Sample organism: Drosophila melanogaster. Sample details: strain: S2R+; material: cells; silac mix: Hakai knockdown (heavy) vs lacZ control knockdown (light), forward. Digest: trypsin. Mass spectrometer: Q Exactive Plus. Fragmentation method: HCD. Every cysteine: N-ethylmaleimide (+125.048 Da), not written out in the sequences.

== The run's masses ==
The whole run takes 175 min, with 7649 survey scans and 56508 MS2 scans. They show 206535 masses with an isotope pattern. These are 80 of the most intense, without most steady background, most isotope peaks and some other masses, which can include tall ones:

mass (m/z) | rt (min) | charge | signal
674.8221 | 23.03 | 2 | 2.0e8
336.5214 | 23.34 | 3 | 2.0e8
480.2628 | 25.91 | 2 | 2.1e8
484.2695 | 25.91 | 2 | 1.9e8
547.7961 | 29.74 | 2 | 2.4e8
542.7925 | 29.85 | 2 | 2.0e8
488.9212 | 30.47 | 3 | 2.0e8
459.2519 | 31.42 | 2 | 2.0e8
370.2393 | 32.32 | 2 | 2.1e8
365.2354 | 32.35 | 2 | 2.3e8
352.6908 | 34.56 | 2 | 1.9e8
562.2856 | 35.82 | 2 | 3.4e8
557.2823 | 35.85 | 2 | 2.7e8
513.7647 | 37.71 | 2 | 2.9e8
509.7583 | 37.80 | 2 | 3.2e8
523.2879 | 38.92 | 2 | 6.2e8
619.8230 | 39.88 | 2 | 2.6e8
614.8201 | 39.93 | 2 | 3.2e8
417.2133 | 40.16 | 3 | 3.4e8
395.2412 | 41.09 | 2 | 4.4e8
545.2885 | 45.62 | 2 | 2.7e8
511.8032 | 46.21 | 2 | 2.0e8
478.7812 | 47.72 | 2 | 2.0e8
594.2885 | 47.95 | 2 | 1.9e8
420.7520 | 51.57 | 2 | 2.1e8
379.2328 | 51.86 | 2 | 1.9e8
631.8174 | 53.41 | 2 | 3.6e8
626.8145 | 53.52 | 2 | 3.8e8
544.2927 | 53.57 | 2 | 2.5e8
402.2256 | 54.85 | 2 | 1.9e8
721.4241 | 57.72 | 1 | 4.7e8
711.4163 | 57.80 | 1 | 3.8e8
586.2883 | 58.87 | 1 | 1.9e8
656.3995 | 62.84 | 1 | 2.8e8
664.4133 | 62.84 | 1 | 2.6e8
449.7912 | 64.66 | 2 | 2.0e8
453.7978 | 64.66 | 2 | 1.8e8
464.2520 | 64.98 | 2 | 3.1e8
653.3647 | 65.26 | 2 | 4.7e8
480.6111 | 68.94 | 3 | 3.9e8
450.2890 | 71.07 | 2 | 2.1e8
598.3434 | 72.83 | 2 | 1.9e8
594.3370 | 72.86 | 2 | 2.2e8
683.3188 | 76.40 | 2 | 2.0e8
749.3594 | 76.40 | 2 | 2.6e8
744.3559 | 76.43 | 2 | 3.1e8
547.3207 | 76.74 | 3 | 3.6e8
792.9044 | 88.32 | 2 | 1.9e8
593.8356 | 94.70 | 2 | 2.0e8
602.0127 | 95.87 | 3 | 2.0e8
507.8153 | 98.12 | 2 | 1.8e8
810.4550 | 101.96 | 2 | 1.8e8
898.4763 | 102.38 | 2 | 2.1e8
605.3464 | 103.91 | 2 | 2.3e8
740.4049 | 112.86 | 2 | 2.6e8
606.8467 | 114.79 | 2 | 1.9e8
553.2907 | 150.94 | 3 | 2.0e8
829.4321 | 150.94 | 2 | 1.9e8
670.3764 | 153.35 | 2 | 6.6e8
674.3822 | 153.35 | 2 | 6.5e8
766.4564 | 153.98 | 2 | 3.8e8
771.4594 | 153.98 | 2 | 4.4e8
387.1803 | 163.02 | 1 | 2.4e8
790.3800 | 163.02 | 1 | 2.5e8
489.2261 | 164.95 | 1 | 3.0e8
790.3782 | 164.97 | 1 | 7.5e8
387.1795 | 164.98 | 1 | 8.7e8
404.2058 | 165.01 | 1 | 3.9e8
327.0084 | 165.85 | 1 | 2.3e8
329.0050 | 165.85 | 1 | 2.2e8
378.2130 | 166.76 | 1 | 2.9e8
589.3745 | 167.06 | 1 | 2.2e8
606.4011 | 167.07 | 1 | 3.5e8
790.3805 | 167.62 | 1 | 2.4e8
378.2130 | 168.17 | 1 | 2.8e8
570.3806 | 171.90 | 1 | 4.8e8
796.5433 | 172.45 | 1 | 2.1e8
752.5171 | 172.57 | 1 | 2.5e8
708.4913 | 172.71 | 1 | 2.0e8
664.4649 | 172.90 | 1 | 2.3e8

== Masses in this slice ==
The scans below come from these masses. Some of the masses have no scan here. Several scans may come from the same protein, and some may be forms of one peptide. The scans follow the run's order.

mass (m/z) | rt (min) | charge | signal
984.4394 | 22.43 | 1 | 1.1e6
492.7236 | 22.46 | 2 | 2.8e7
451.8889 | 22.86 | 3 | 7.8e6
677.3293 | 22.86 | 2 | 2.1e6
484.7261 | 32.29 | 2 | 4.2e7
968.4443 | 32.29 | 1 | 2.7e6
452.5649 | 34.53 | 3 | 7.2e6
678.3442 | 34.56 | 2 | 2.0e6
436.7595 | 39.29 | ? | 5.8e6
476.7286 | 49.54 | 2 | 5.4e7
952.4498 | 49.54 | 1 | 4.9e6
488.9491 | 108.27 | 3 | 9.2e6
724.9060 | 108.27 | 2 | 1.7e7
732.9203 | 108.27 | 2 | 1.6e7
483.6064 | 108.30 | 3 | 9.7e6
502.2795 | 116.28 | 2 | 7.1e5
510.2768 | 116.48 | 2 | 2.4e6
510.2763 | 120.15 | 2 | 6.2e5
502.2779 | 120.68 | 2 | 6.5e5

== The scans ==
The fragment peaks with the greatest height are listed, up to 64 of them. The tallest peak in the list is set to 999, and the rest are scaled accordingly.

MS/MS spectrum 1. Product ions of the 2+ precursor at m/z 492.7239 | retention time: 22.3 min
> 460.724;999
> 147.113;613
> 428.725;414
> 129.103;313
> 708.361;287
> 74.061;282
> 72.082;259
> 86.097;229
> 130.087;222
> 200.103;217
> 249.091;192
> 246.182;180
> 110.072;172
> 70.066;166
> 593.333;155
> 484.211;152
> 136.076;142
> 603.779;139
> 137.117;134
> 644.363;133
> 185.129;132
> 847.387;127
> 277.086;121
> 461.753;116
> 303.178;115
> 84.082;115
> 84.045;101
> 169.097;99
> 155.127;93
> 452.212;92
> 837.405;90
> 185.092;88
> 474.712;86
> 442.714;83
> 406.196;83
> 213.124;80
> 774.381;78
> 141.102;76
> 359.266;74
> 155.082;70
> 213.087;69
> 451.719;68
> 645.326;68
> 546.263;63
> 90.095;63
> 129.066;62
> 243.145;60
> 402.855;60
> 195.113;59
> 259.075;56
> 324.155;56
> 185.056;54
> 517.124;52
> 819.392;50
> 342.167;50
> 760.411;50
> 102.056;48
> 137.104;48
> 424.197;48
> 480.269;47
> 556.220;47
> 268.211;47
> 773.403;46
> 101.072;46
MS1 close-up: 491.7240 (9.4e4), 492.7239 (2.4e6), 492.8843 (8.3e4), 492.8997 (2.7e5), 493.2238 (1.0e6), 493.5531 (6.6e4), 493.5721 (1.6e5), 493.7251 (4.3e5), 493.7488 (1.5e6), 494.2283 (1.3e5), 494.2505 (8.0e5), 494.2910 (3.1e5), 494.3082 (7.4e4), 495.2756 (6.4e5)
Peptide: M(ox)EDSM(ox)LVK 0.99
Peak labels: 147.113 y1+, 246.182 y2+, 359.266 y3+, 593.333 y5+, 708.361 y6+, 837.405 y7+, 277.086 b2+, 129.103 y1-H2O+, 130.087 y1-NH3+, 644.363 y6-CH4SO+, 773.403 y7-CH4SO+, 819.392 y7-H2O+, 213.087 b2-CH4SO+, 259.075 b2-H2O+, 249.091 a2+, 460.724 precursor-CH4SO++, 484.211 precursor-NH3++, 72.082 imm. V, 84.045 imm. E-H2O, 84.082 imm. K-NH3, 86.097 imm. L/I, 102.056 imm. E

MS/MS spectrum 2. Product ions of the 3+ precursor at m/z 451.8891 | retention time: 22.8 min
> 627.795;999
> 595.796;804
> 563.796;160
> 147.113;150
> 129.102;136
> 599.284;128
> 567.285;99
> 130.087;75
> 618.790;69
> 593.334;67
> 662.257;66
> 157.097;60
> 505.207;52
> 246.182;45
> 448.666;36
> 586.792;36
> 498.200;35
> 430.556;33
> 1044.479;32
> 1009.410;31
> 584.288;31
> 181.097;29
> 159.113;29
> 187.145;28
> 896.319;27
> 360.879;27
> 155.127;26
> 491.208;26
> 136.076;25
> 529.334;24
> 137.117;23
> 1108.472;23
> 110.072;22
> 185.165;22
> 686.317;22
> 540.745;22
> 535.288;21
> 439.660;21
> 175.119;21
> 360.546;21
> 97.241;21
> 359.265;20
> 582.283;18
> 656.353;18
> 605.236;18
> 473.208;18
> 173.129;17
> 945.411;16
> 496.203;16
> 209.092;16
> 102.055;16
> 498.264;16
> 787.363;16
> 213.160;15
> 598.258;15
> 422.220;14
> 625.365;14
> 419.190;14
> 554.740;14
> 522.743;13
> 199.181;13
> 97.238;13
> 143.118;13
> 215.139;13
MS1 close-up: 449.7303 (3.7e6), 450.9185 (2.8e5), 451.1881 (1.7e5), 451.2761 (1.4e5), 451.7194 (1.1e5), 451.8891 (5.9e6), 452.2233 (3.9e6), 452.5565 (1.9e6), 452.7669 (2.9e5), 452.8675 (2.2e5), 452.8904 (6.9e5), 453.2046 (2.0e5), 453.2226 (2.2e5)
Relative to scan 1, this peptide measures about 369.21 Da heavier. The peaks in common include scan 1's y1+, y2+, y3+ and y5+.
Peptide: VGGRM(ox)EDSM(ox)LVK 0.99
Peak labels: 147.113 y1+, 246.182 y2+, 359.265 y3+, 593.334 y5+, 599.284 y10++, 627.795 y11++, 157.097 b2+, 498.200 b9++, 1108.472 b10+, 554.740 b10++, 130.087 y1-NH3+, 529.334 y5-CH4SO+, 567.285 y10-CH4SO++, 595.796 y11-CH4SO++, 618.790 y11-H2O++, 1044.479 b10-CH4SO+, 129.102 a2+, 430.556 precursor-CH4SO+++, 185.165 internal LV-CO, 213.160 internal LV, 102.055 imm. E

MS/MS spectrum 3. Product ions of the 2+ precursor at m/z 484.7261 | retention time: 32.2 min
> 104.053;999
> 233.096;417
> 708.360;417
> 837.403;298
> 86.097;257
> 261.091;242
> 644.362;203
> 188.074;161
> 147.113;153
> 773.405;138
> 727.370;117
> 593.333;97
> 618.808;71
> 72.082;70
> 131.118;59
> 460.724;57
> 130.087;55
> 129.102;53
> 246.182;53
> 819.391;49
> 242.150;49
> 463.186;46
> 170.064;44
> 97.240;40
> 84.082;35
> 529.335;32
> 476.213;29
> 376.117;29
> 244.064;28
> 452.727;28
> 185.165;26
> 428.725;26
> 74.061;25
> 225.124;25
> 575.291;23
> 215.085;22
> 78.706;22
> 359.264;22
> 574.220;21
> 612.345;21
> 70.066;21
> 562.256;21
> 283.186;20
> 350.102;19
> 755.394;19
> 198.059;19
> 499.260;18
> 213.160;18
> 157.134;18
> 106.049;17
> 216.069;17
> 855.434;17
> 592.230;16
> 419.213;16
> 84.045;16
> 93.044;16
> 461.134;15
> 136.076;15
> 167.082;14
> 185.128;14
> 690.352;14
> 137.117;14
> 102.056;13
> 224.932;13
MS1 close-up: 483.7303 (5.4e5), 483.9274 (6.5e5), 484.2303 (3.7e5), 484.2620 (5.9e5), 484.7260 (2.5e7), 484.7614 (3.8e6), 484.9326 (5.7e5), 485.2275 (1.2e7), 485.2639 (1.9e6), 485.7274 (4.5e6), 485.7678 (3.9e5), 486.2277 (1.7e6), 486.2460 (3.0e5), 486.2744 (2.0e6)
Against scan 1, this peptide measures about 16.00 Da lighter. Recurring here: that scan's y1+, y2+, y3+, y5+, y6+ and y7+. Shifted by that mass: that scan's b2+ to 261.091.
Peptide: MEDSM(ox)LVK 0.99
Peak labels: 147.113 y1+, 246.182 y2+, 359.264 y3+, 593.333 y5+, 708.360 y6+, 837.403 y7+, 261.091 b2+, 376.117 b3+, 129.102 y1-H2O+, 130.087 y1-NH3+, 529.335 y5-CH4SO+, 644.362 y6-CH4SO+, 690.352 y6-H2O+, 773.405 y7-CH4SO+, 819.391 y7-H2O+, 233.096 a2+, 452.727 precursor-CH4SO++, 476.213 precursor-NH3++, 185.165 internal LV-CO, 213.160 internal LV, 350.102 internal DSM(ox), 463.186 internal DSM(ox)L, 72.082 imm. V, 84.045 imm. E-H2O, 84.082 imm. K-NH3, 86.097 imm. L/I, 102.056 imm. E, 104.053 imm. M

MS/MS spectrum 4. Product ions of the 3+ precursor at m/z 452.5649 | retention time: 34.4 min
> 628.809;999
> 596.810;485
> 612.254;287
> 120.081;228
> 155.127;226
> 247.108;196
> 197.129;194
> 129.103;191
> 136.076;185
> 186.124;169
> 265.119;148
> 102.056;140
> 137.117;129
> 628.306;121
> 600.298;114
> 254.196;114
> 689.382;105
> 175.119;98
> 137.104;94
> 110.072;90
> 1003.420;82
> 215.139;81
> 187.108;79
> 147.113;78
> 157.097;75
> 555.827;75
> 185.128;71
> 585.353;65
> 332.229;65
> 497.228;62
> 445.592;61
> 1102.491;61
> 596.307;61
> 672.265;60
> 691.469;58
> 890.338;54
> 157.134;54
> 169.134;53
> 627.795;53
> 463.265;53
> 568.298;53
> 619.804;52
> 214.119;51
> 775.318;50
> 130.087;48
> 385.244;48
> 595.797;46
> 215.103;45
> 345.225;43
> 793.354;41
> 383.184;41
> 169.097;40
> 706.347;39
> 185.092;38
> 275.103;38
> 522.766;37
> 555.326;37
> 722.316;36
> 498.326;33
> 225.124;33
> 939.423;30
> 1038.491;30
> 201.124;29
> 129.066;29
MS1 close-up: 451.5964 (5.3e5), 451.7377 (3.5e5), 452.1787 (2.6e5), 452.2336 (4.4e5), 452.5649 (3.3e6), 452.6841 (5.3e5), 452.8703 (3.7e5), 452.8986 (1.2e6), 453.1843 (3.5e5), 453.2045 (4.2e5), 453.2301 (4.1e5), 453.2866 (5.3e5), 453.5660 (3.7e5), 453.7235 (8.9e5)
Compared with scan 2, this peptide measures about 2.03 Da heavier. Recurring here: scan 2's b2+. Moved by the same mass, divided by the ion's charge: scan 2's y10++ to 600.298, y11++ to 628.809.
Peptide: VGGR(+10)M(ox)EDSMLVK(+8) 0.98
Peak labels: 155.127 y1+, 254.196 y2+, 585.353 y5+, 600.298 y10++, 628.809 y11++, 157.097 b2+, 214.119 b3+, 1102.491 b10+, 137.117 y1-H2O+, 568.298 y10-CH4SO++, 596.810 y11-CH4SO++, 619.804 y11-H2O++, 463.265 b5-CH4SO+, 1038.491 b10-CH4SO+, 129.103 a2+, 186.124 a3+, 102.056 imm. E

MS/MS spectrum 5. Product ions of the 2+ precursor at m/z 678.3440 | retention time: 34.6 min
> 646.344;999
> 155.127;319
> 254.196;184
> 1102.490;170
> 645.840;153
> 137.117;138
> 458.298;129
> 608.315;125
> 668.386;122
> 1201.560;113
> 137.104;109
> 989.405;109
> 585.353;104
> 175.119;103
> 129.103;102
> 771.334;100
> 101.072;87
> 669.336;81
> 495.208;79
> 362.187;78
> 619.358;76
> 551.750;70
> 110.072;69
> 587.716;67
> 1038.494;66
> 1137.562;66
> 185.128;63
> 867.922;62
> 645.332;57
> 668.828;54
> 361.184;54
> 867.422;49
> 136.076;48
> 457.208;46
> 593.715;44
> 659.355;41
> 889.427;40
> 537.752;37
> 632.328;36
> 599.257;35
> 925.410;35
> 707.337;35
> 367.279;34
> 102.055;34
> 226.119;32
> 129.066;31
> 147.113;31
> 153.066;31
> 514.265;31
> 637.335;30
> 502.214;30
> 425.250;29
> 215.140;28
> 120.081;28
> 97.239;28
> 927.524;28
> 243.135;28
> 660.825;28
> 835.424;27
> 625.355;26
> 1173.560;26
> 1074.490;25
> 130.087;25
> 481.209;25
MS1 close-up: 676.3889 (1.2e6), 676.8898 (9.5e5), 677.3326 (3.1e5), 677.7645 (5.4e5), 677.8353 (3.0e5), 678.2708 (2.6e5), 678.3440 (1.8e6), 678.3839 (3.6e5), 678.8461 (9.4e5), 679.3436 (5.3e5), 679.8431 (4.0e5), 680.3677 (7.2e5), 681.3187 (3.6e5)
The same neutral mass as scan 4, in a different charge state and at about the same time. Recurring here: scan 4's b10+, y1+, y2+ and y5+.
Peptide: VGGR(+10)M(ox)EDSMLVK(+8) 0.50
Peak labels: 155.127 y1+, 254.196 y2+, 367.279 y3+, 585.353 y5+, 771.334 b7+, 989.405 b9+, 495.208 b9++, 1102.490 b10+, 551.750 b10++, 1201.560 b11+, 137.117 y1-H2O+, 707.337 b7-CH4SO+, 925.410 b9-CH4SO+, 1038.494 b10-CH4SO+, 1137.562 b11-CH4SO+, 129.103 a2+, 1074.490 a10+, 1173.560 a11+, 646.344 precursor-CH4SO++, 669.336 precursor-H2O++, 102.055 imm. E

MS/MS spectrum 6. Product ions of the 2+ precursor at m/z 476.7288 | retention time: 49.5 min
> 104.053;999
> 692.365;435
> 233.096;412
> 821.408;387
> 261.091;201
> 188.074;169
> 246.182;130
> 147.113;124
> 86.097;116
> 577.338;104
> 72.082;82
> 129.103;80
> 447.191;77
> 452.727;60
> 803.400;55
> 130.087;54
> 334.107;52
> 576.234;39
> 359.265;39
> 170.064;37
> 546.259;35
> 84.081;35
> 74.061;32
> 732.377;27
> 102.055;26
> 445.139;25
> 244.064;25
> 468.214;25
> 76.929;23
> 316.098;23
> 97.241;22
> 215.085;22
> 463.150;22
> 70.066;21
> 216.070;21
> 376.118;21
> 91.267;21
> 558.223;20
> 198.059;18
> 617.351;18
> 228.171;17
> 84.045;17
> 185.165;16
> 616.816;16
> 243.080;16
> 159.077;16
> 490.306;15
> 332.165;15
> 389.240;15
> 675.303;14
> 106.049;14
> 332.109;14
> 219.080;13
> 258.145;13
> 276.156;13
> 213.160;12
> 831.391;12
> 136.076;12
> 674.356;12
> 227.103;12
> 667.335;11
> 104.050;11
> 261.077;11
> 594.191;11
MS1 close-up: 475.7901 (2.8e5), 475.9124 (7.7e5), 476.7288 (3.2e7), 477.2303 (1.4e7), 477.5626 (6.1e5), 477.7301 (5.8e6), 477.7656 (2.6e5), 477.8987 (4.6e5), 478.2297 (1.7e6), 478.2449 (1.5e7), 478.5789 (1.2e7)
Relative to scan 3, the neutral mass is about 15.99 Da lighter. The peaks in common include scan 3's b2+, b3+, y1+, y2+ and y3+. Shifted by that mass: that scan's y5+ to 577.338, y6+ to 692.365, y7+ to 821.408.
Peptide: MEDSMLVK 0.99
Peak labels: 147.113 y1+, 246.182 y2+, 359.265 y3+, 490.306 y4+, 577.338 y5+, 692.365 y6+, 821.408 y7+, 261.091 b2+, 376.118 b3+, 463.150 b4+, 594.191 b5+, 129.103 y1-H2O+, 130.087 y1-NH3+, 228.171 y2-H2O+, 674.356 y6-H2O+, 803.400 y7-H2O+, 243.080 b2-H2O+, 445.139 b4-H2O+, 233.096 a2+, 468.214 precursor-NH3++, 185.165 internal LV-CO, 213.160 internal LV, 219.080 internal SM, 316.098 internal DSM-H2O, 332.109 internal EDS, 332.165 internal SML, 334.107 internal DSM, 447.191 internal DSML, 72.082 imm. V, 84.045 imm. E-H2O, 84.081 imm. K-NH3, 86.097 imm. L/I, 102.055 imm. E, 104.053 imm. M

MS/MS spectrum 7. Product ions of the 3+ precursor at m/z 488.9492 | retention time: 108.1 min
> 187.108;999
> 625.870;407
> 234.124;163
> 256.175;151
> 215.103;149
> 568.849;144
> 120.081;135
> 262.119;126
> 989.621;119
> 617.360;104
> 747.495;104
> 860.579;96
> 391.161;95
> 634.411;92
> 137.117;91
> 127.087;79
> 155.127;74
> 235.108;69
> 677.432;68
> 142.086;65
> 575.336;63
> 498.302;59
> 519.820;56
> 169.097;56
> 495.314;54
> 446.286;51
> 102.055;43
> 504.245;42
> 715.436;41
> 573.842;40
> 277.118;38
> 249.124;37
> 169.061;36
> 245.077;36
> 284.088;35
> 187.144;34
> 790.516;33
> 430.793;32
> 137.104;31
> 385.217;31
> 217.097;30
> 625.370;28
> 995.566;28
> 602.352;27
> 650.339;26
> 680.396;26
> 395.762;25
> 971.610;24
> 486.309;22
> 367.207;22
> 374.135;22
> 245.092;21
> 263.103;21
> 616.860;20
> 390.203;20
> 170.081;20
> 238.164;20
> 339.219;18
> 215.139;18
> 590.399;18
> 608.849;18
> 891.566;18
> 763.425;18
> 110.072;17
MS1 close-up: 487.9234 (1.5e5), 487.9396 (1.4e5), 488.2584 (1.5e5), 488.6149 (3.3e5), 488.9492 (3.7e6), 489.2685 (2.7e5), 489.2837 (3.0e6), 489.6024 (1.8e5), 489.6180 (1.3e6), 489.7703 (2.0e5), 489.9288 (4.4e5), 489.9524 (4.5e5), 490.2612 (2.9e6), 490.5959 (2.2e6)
Peptide: DVNFELIK(+8)IETK(+8) 0.99
Peak labels: 155.127 y1+, 256.175 y2+, 385.217 y3+, 498.302 y4+, 634.411 y5+, 747.495 y6+, 860.579 y7+, 430.793 y7++, 989.621 y8+, 495.314 y8++, 568.849 y9++, 625.870 y10++, 215.103 b2+, 137.117 y1-H2O+, 238.164 y2-H2O+, 367.207 y3-H2O+, 971.610 y8-H2O+, 486.309 y8-H2O++, 616.860 y10-H2O++, 617.360 y10-NH3++, 187.108 a2+, 234.124 internal NF-CO, 249.124 internal FE-CO, 262.119 internal NF, 277.118 internal FE, 390.203 internal FEL, 391.161 internal NFE, 504.245 internal NFEL, 102.055 imm. E, 120.081 imm. F

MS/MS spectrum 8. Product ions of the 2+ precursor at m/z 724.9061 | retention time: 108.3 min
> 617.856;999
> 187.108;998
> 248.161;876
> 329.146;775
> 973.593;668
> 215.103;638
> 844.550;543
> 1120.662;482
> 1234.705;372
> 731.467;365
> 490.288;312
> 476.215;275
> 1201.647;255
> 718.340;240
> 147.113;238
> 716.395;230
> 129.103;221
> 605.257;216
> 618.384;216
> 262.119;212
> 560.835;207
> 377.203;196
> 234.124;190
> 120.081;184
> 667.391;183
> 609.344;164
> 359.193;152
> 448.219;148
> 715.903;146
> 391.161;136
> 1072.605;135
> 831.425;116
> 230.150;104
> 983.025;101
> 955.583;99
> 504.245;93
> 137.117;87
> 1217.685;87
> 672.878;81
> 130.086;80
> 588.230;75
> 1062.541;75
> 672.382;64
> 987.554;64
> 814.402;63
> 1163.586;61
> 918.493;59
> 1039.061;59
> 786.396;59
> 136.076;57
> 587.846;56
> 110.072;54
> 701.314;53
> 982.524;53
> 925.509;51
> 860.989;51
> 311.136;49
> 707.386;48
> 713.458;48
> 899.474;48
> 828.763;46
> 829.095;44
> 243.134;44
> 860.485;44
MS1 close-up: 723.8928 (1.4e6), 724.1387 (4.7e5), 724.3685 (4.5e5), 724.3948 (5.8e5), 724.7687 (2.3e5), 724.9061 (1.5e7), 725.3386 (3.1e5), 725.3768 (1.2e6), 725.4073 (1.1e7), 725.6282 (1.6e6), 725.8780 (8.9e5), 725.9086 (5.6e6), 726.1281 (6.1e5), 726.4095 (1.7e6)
Relative to scan 7, this peptide measures about 16.03 Da lighter. Recurring here: scan 7's b2+. Shifted by that mass, divided by the ion's charge: scan 7's y5+ to 618.384, y6+ to 731.467, y7+ to 844.550, y8+ to 973.593, y9++ to 560.835.
Peptide: DVNFELIKIETK 0.99
Peak labels: 147.113 y1+, 248.161 y2+, 377.203 y3+, 490.288 y4+, 618.384 y5+, 731.467 y6+, 844.550 y7+, 973.593 y8+, 1120.662 y9+, 560.835 y9++, 1234.705 y10+, 617.856 y10++, 667.391 y11++, 215.103 b2+, 329.146 b3+, 476.215 b4+, 605.257 b5+, 718.340 b6+, 831.425 b7+, 1072.605 b9+, 1201.647 b10+, 129.103 y1-H2O+, 130.086 y1-NH3+, 230.150 y2-H2O+, 359.193 y3-H2O+, 713.458 y6-H2O+, 955.583 y8-H2O+, 1217.685 y10-NH3+, 609.344 y10-NH3++, 311.136 b3-H2O+, 588.230 b5-NH3+, 701.314 b6-NH3+, 814.402 b7-NH3+, 187.108 a2+, 448.219 a4+, 715.903 precursor-H2O++, 716.395 precursor-NH3++, 234.124 internal NF-CO, 243.134 internal EL, 262.119 internal NF, 391.161 internal NFE, 504.245 internal NFEL, 120.081 imm. F

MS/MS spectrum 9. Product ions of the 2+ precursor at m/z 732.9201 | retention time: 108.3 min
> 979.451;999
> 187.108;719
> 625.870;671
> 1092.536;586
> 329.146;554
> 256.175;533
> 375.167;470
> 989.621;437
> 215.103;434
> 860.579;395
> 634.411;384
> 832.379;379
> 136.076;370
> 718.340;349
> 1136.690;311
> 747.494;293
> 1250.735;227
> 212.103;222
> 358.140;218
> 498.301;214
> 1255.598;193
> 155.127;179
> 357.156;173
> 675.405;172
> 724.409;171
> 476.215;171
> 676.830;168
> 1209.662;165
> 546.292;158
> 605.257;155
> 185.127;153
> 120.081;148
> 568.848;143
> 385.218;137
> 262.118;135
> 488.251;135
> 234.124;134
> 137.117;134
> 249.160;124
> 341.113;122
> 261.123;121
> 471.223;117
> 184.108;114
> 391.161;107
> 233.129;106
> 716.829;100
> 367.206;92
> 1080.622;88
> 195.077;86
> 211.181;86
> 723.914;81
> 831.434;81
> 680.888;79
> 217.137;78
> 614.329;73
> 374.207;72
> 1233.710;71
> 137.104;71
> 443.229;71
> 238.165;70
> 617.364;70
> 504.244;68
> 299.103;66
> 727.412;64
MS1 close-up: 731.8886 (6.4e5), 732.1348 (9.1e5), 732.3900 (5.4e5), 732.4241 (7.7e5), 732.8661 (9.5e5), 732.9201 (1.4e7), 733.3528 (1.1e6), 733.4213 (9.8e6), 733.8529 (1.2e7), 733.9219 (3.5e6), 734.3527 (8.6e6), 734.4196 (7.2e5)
The same neutral mass as scan 7, in a different charge state and at about the same time. Shared peaks include scan 7's y3+, y4+, y5+, y6+, y7+, y8+, y9++ and y10++.
Peptide: DVNFELIK(+8)IETK(+8) 0.99
Peak labels: 155.127 y1+, 256.175 y2+, 385.218 y3+, 498.301 y4+, 634.411 y5+, 747.494 y6+, 860.579 y7+, 989.621 y8+, 1136.690 y9+, 568.848 y9++, 1250.735 y10+, 625.870 y10++, 675.405 y11++, 215.103 b2+, 329.146 b3+, 476.215 b4+, 605.257 b5+, 718.340 b6+, 1080.622 b9+, 1209.662 b10+, 137.117 y1-H2O+, 238.165 y2-H2O+, 367.206 y3-H2O+, 1233.710 y10-NH3+, 187.108 a2+, 723.914 precursor-H2O++, 724.409 precursor-NH3++, 234.124 internal NF-CO, 262.118 internal NF, 391.161 internal NFE, 504.244 internal NFEL, 120.081 imm. F

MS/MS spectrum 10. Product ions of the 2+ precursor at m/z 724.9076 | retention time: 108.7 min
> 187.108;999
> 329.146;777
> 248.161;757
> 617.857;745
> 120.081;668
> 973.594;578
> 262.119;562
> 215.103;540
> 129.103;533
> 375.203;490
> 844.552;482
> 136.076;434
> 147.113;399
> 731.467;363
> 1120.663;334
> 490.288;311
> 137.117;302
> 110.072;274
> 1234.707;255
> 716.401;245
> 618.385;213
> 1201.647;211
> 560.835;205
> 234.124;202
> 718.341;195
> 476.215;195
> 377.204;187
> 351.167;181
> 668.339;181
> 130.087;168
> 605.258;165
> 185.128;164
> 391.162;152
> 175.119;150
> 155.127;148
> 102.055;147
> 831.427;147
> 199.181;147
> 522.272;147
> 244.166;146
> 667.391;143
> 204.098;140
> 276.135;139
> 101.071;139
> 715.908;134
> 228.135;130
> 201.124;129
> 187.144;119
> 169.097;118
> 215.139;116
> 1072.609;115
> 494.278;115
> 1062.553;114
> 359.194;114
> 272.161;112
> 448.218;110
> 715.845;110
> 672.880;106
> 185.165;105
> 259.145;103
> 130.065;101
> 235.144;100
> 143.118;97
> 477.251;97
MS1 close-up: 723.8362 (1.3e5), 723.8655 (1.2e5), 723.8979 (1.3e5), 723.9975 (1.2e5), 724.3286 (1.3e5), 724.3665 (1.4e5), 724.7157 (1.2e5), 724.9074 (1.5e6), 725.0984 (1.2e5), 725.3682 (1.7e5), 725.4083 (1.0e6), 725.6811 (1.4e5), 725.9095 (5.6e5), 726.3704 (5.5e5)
Same precursor as scan 8 and at about the same time. Shared peaks include scan 8's y6+, y7+, y8+, y9+, y9++, y10+, y10++ and y11++.
Peptide: DVNFELIKIETK 0.99
Peak labels: 147.113 y1+, 248.161 y2+, 377.204 y3+, 490.288 y4+, 618.385 y5+, 731.467 y6+, 844.552 y7+, 973.594 y8+, 1120.663 y9+, 560.835 y9++, 1234.707 y10+, 617.857 y10++, 667.391 y11++, 215.103 b2+, 329.146 b3+, 476.215 b4+, 605.258 b5+, 718.341 b6+, 831.427 b7+, 1072.609 b9+, 1201.647 b10+, 129.103 y1-H2O+, 130.087 y1-NH3+, 359.194 y3-H2O+, 187.108 a2+, 448.218 a4+, 234.124 internal NF-CO, 262.119 internal NF, 391.162 internal NFE, 102.055 imm. E, 120.081 imm. F

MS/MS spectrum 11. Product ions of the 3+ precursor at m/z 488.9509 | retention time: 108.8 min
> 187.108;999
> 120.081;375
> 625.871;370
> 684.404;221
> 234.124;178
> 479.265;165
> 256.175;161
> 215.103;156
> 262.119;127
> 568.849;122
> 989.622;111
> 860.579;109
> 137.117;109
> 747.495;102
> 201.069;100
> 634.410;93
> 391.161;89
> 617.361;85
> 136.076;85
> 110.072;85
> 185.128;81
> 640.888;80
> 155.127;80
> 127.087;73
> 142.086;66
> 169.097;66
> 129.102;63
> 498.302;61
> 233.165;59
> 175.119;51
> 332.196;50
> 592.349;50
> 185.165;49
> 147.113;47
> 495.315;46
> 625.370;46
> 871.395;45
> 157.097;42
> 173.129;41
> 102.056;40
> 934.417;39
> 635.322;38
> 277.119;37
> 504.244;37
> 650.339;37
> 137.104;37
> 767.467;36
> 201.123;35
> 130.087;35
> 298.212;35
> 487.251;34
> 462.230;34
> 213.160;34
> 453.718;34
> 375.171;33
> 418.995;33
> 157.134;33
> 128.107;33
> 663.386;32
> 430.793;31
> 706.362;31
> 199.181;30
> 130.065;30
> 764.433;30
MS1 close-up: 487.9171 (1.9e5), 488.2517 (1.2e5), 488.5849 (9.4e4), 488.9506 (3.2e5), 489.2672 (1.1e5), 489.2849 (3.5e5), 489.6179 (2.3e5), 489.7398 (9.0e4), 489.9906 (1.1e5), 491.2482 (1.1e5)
The same precursor as scan 7. Shared peaks include that scan's y5+, y6+, y7+, y7++, y8+, y8++, y9++ and y10++.
Peptide: DVNFELIK(+8)IETK(+8) 0.99
Peak labels: 155.127 y1+, 256.175 y2+, 498.302 y4+, 634.410 y5+, 747.495 y6+, 860.579 y7+, 430.793 y7++, 989.622 y8+, 495.315 y8++, 568.849 y9++, 625.871 y10++, 215.103 b2+, 137.117 y1-H2O+, 617.361 y10-NH3++, 187.108 a2+, 234.124 internal NF-CO, 262.119 internal NF, 277.119 internal FE, 391.161 internal NFE, 504.244 internal NFEL, 102.056 imm. E, 120.081 imm. F

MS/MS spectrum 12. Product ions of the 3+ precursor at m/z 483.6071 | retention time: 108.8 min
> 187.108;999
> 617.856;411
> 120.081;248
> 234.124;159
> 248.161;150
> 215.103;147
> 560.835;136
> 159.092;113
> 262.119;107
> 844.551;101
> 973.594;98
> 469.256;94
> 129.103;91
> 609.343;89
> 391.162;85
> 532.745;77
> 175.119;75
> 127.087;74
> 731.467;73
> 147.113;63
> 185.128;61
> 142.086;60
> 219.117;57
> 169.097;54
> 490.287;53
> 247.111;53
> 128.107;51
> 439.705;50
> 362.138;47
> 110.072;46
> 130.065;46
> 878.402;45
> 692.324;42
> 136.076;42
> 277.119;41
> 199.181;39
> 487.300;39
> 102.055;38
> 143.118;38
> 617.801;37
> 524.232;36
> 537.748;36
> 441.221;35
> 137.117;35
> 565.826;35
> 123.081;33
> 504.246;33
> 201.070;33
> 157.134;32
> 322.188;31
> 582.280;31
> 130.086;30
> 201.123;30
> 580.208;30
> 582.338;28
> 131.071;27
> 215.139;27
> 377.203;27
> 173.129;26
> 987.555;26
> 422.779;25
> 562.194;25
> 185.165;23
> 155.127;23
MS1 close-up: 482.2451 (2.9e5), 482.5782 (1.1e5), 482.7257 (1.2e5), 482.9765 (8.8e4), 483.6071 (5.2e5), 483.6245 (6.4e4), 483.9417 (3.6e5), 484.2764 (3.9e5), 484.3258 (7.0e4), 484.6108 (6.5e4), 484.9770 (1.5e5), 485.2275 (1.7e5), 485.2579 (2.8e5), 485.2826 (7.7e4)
Same neutral mass as scan 10, at another charge and at about the same time. The peaks in common include that scan's y2+, y3+, y4+, y6+, y7+, y8+, y9++ and y10++.
Peptide: DVNFELIKIETK 0.99
Peak labels: 147.113 y1+, 248.161 y2+, 377.203 y3+, 490.287 y4+, 731.467 y6+, 844.551 y7+, 422.779 y7++, 973.594 y8+, 487.300 y8++, 560.835 y9++, 617.856 y10++, 215.103 b2+, 129.103 y1-H2O+, 130.086 y1-NH3+, 609.343 y10-NH3++, 187.108 a2+, 234.124 internal NF-CO, 262.119 internal NF, 277.119 internal FE, 391.162 internal NFE, 504.246 internal NFEL, 102.055 imm. E, 120.081 imm. F

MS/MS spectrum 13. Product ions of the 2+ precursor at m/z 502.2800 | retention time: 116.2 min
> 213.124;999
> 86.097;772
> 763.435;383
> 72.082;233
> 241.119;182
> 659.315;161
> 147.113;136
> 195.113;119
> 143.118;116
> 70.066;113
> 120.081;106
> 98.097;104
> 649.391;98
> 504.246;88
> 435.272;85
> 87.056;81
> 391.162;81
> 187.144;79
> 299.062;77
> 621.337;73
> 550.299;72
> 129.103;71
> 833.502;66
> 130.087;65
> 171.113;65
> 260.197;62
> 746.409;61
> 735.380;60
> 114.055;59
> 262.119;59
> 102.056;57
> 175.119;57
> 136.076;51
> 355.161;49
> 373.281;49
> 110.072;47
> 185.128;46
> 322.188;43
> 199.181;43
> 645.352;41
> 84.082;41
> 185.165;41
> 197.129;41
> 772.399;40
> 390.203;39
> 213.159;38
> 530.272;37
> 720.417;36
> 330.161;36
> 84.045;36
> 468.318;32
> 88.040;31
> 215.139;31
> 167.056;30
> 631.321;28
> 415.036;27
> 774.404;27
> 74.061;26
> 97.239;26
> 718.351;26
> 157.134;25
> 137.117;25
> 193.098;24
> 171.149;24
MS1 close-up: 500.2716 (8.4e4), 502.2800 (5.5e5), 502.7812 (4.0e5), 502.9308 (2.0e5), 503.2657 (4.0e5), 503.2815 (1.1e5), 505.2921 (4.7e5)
Peptide: (+26)-DVNFELIK 0.80
Peak labels: 147.113 y1+, 260.197 y2+, 373.281 y3+, 649.391 y5+, 763.435 y6+, 241.119 b2+, 355.161 b3+, 129.103 y1-H2O+, 130.087 y1-NH3+, 746.409 y6-NH3+, 114.055 a1+, 213.124 a2+, 262.119 internal NF, 390.203 internal FEL, 391.162 internal NFE, 504.246 internal NFEL, 72.082 imm. V, 84.045 imm. E-H2O, 84.082 imm. K-NH3, 86.097 imm. L/I, 87.056 imm. N, 88.040 imm. D, 102.056 imm. E, 120.081 imm. F

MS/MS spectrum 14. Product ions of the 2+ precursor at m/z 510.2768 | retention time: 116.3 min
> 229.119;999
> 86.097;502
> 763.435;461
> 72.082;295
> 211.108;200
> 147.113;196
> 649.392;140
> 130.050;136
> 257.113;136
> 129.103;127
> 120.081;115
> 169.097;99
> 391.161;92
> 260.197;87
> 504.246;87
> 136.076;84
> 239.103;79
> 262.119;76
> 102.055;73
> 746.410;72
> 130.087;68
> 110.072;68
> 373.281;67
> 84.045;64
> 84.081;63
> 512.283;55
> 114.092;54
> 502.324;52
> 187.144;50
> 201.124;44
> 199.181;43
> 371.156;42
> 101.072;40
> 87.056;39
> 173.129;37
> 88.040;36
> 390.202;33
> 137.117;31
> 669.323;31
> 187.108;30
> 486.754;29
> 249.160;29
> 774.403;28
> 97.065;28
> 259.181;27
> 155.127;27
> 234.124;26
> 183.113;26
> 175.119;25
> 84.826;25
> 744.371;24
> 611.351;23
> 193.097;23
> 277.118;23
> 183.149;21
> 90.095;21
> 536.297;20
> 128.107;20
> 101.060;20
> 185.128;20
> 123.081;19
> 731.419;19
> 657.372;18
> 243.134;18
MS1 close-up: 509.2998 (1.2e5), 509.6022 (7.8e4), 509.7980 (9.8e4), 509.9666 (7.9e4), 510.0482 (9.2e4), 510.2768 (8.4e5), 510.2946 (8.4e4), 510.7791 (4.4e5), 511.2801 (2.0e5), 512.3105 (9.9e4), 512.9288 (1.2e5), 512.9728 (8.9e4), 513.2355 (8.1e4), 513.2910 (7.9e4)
Peptide: (ac)-DVNFELIK 0.70
Peak labels: 147.113 y1+, 260.197 y2+, 373.281 y3+, 502.324 y4+, 649.392 y5+, 763.435 y6+, 257.113 b2+, 371.156 b3+, 129.103 y1-H2O+, 130.087 y1-NH3+, 746.410 y6-NH3+, 239.103 b2-H2O+, 130.050 a1+, 229.119 a2+, 234.124 internal NF-CO, 243.134 internal EL, 262.119 internal NF, 277.118 internal FE, 390.202 internal FEL, 391.161 internal NFE, 504.246 internal NFEL, 72.082 imm. V, 84.045 imm. E-H2O, 84.081 imm. K-NH3, 86.097 imm. L/I, 87.056 imm. N, 88.040 imm. D, 102.055 imm. E, 120.081 imm. F

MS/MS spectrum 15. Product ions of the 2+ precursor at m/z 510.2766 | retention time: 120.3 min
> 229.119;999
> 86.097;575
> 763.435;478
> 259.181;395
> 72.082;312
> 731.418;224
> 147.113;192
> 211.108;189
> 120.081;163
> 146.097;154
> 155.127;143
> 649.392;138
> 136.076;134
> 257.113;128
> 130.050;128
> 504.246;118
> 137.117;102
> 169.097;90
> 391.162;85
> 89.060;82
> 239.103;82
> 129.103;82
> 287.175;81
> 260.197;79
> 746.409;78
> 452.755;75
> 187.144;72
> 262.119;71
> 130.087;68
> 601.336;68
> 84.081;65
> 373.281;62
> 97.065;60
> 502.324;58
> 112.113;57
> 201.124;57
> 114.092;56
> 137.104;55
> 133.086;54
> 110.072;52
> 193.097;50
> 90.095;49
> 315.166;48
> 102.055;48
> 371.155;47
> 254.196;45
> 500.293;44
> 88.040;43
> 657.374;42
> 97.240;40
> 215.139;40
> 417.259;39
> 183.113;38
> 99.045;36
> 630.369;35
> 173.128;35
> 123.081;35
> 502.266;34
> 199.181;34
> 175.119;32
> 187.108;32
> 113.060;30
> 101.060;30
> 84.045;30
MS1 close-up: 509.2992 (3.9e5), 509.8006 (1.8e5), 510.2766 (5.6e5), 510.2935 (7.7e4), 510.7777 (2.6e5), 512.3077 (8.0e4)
Peptide: (ac)-DVNFELIK 0.65
Peak labels: 147.113 y1+, 260.197 y2+, 373.281 y3+, 502.324 y4+, 649.392 y5+, 763.435 y6+, 257.113 b2+, 371.155 b3+, 129.103 y1-H2O+, 130.087 y1-NH3+, 746.409 y6-NH3+, 239.103 b2-H2O+, 130.050 a1+, 229.119 a2+, 262.119 internal NF, 391.162 internal NFE, 504.246 internal NFEL, 72.082 imm. V, 84.045 imm. E-H2O, 84.081 imm. K-NH3, 86.097 imm. L/I, 88.040 imm. D, 102.055 imm. E, 120.081 imm. F

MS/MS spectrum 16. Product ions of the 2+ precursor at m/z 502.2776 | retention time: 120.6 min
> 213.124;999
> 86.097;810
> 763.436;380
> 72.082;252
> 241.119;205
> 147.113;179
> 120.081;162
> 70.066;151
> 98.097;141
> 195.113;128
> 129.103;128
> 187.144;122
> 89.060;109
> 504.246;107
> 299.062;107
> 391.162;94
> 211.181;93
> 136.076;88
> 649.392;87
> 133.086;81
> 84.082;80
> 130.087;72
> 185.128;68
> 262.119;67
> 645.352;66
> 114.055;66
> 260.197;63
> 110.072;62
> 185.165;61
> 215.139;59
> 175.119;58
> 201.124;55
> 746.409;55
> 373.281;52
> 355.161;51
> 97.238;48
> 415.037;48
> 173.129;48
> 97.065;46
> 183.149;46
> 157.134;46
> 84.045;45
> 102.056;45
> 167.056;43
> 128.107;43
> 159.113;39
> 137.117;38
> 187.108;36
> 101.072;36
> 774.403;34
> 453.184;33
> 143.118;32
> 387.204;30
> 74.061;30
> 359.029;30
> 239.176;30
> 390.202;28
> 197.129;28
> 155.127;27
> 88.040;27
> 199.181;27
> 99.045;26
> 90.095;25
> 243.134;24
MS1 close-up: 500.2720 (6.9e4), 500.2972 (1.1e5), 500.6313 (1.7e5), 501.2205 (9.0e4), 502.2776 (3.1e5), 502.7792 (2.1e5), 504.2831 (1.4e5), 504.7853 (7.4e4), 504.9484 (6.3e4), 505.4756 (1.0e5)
Peptide: (+26)-DVNFELIK 0.80
Peak labels: 147.113 y1+, 260.197 y2+, 373.281 y3+, 649.392 y5+, 763.436 y6+, 241.119 b2+, 355.161 b3+, 129.103 y1-H2O+, 130.087 y1-NH3+, 746.409 y6-NH3+, 114.055 a1+, 213.124 a2+, 215.139 internal EL-CO, 243.134 internal EL, 262.119 internal NF, 390.202 internal FEL, 391.162 internal NFE, 504.246 internal NFEL, 72.082 imm. V, 84.045 imm. E-H2O, 84.082 imm. K-NH3, 86.097 imm. L/I, 88.040 imm. D, 102.056 imm. E, 120.081 imm. F

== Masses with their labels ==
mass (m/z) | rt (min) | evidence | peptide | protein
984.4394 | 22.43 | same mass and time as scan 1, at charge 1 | M(ox)EDSM(ox)LVK | CCT5
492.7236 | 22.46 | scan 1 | M(ox)EDSM(ox)LVK | CCT5
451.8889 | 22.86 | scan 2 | VGGRM(ox)EDSM(ox)LVK | CCT5
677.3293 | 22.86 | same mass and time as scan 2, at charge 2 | VGGRM(ox)EDSM(ox)LVK | CCT5
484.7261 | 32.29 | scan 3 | MEDSM(ox)LVK | CCT5
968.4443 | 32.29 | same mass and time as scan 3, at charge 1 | MEDSM(ox)LVK | CCT5
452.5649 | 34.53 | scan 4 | VGGR(+10)M(ox)EDSMLVK(+8) | CCT5
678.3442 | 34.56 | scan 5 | VGGR(+10)M(ox)EDSMLVK(+8) (uncertain) | CCT5, if the peptide is right
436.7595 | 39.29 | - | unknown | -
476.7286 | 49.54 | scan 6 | MEDSMLVK | CCT5
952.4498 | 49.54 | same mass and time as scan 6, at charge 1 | MEDSMLVK | CCT5
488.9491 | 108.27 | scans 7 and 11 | DVNFELIK(+8)IETK(+8) | CCT5
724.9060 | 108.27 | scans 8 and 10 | DVNFELIKIETK | CCT5
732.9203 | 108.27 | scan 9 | DVNFELIK(+8)IETK(+8) | CCT5
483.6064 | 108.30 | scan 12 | DVNFELIKIETK | CCT5
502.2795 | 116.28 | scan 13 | (+26)-DVNFELIK (uncertain) | CCT5, if the peptide is right
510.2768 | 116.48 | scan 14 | (ac)-DVNFELIK (uncertain) | CCT5, if the peptide is right
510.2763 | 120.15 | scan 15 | (ac)-DVNFELIK (uncertain) | CCT5, if the peptide is right
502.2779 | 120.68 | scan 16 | (+26)-DVNFELIK (uncertain) | CCT5, if the peptide is right

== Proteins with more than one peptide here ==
- Scans 1, 2, 3, 4, 6, 7, 8, 9, 10, 11 and 12: 3 peptides of T-complex protein 1 subunit epsilon (CCT5, Q7KKI0). These scans cover residues 204-227 of its 542 residues. Scans 5, 13, 14, 15 and 16 may belong here too.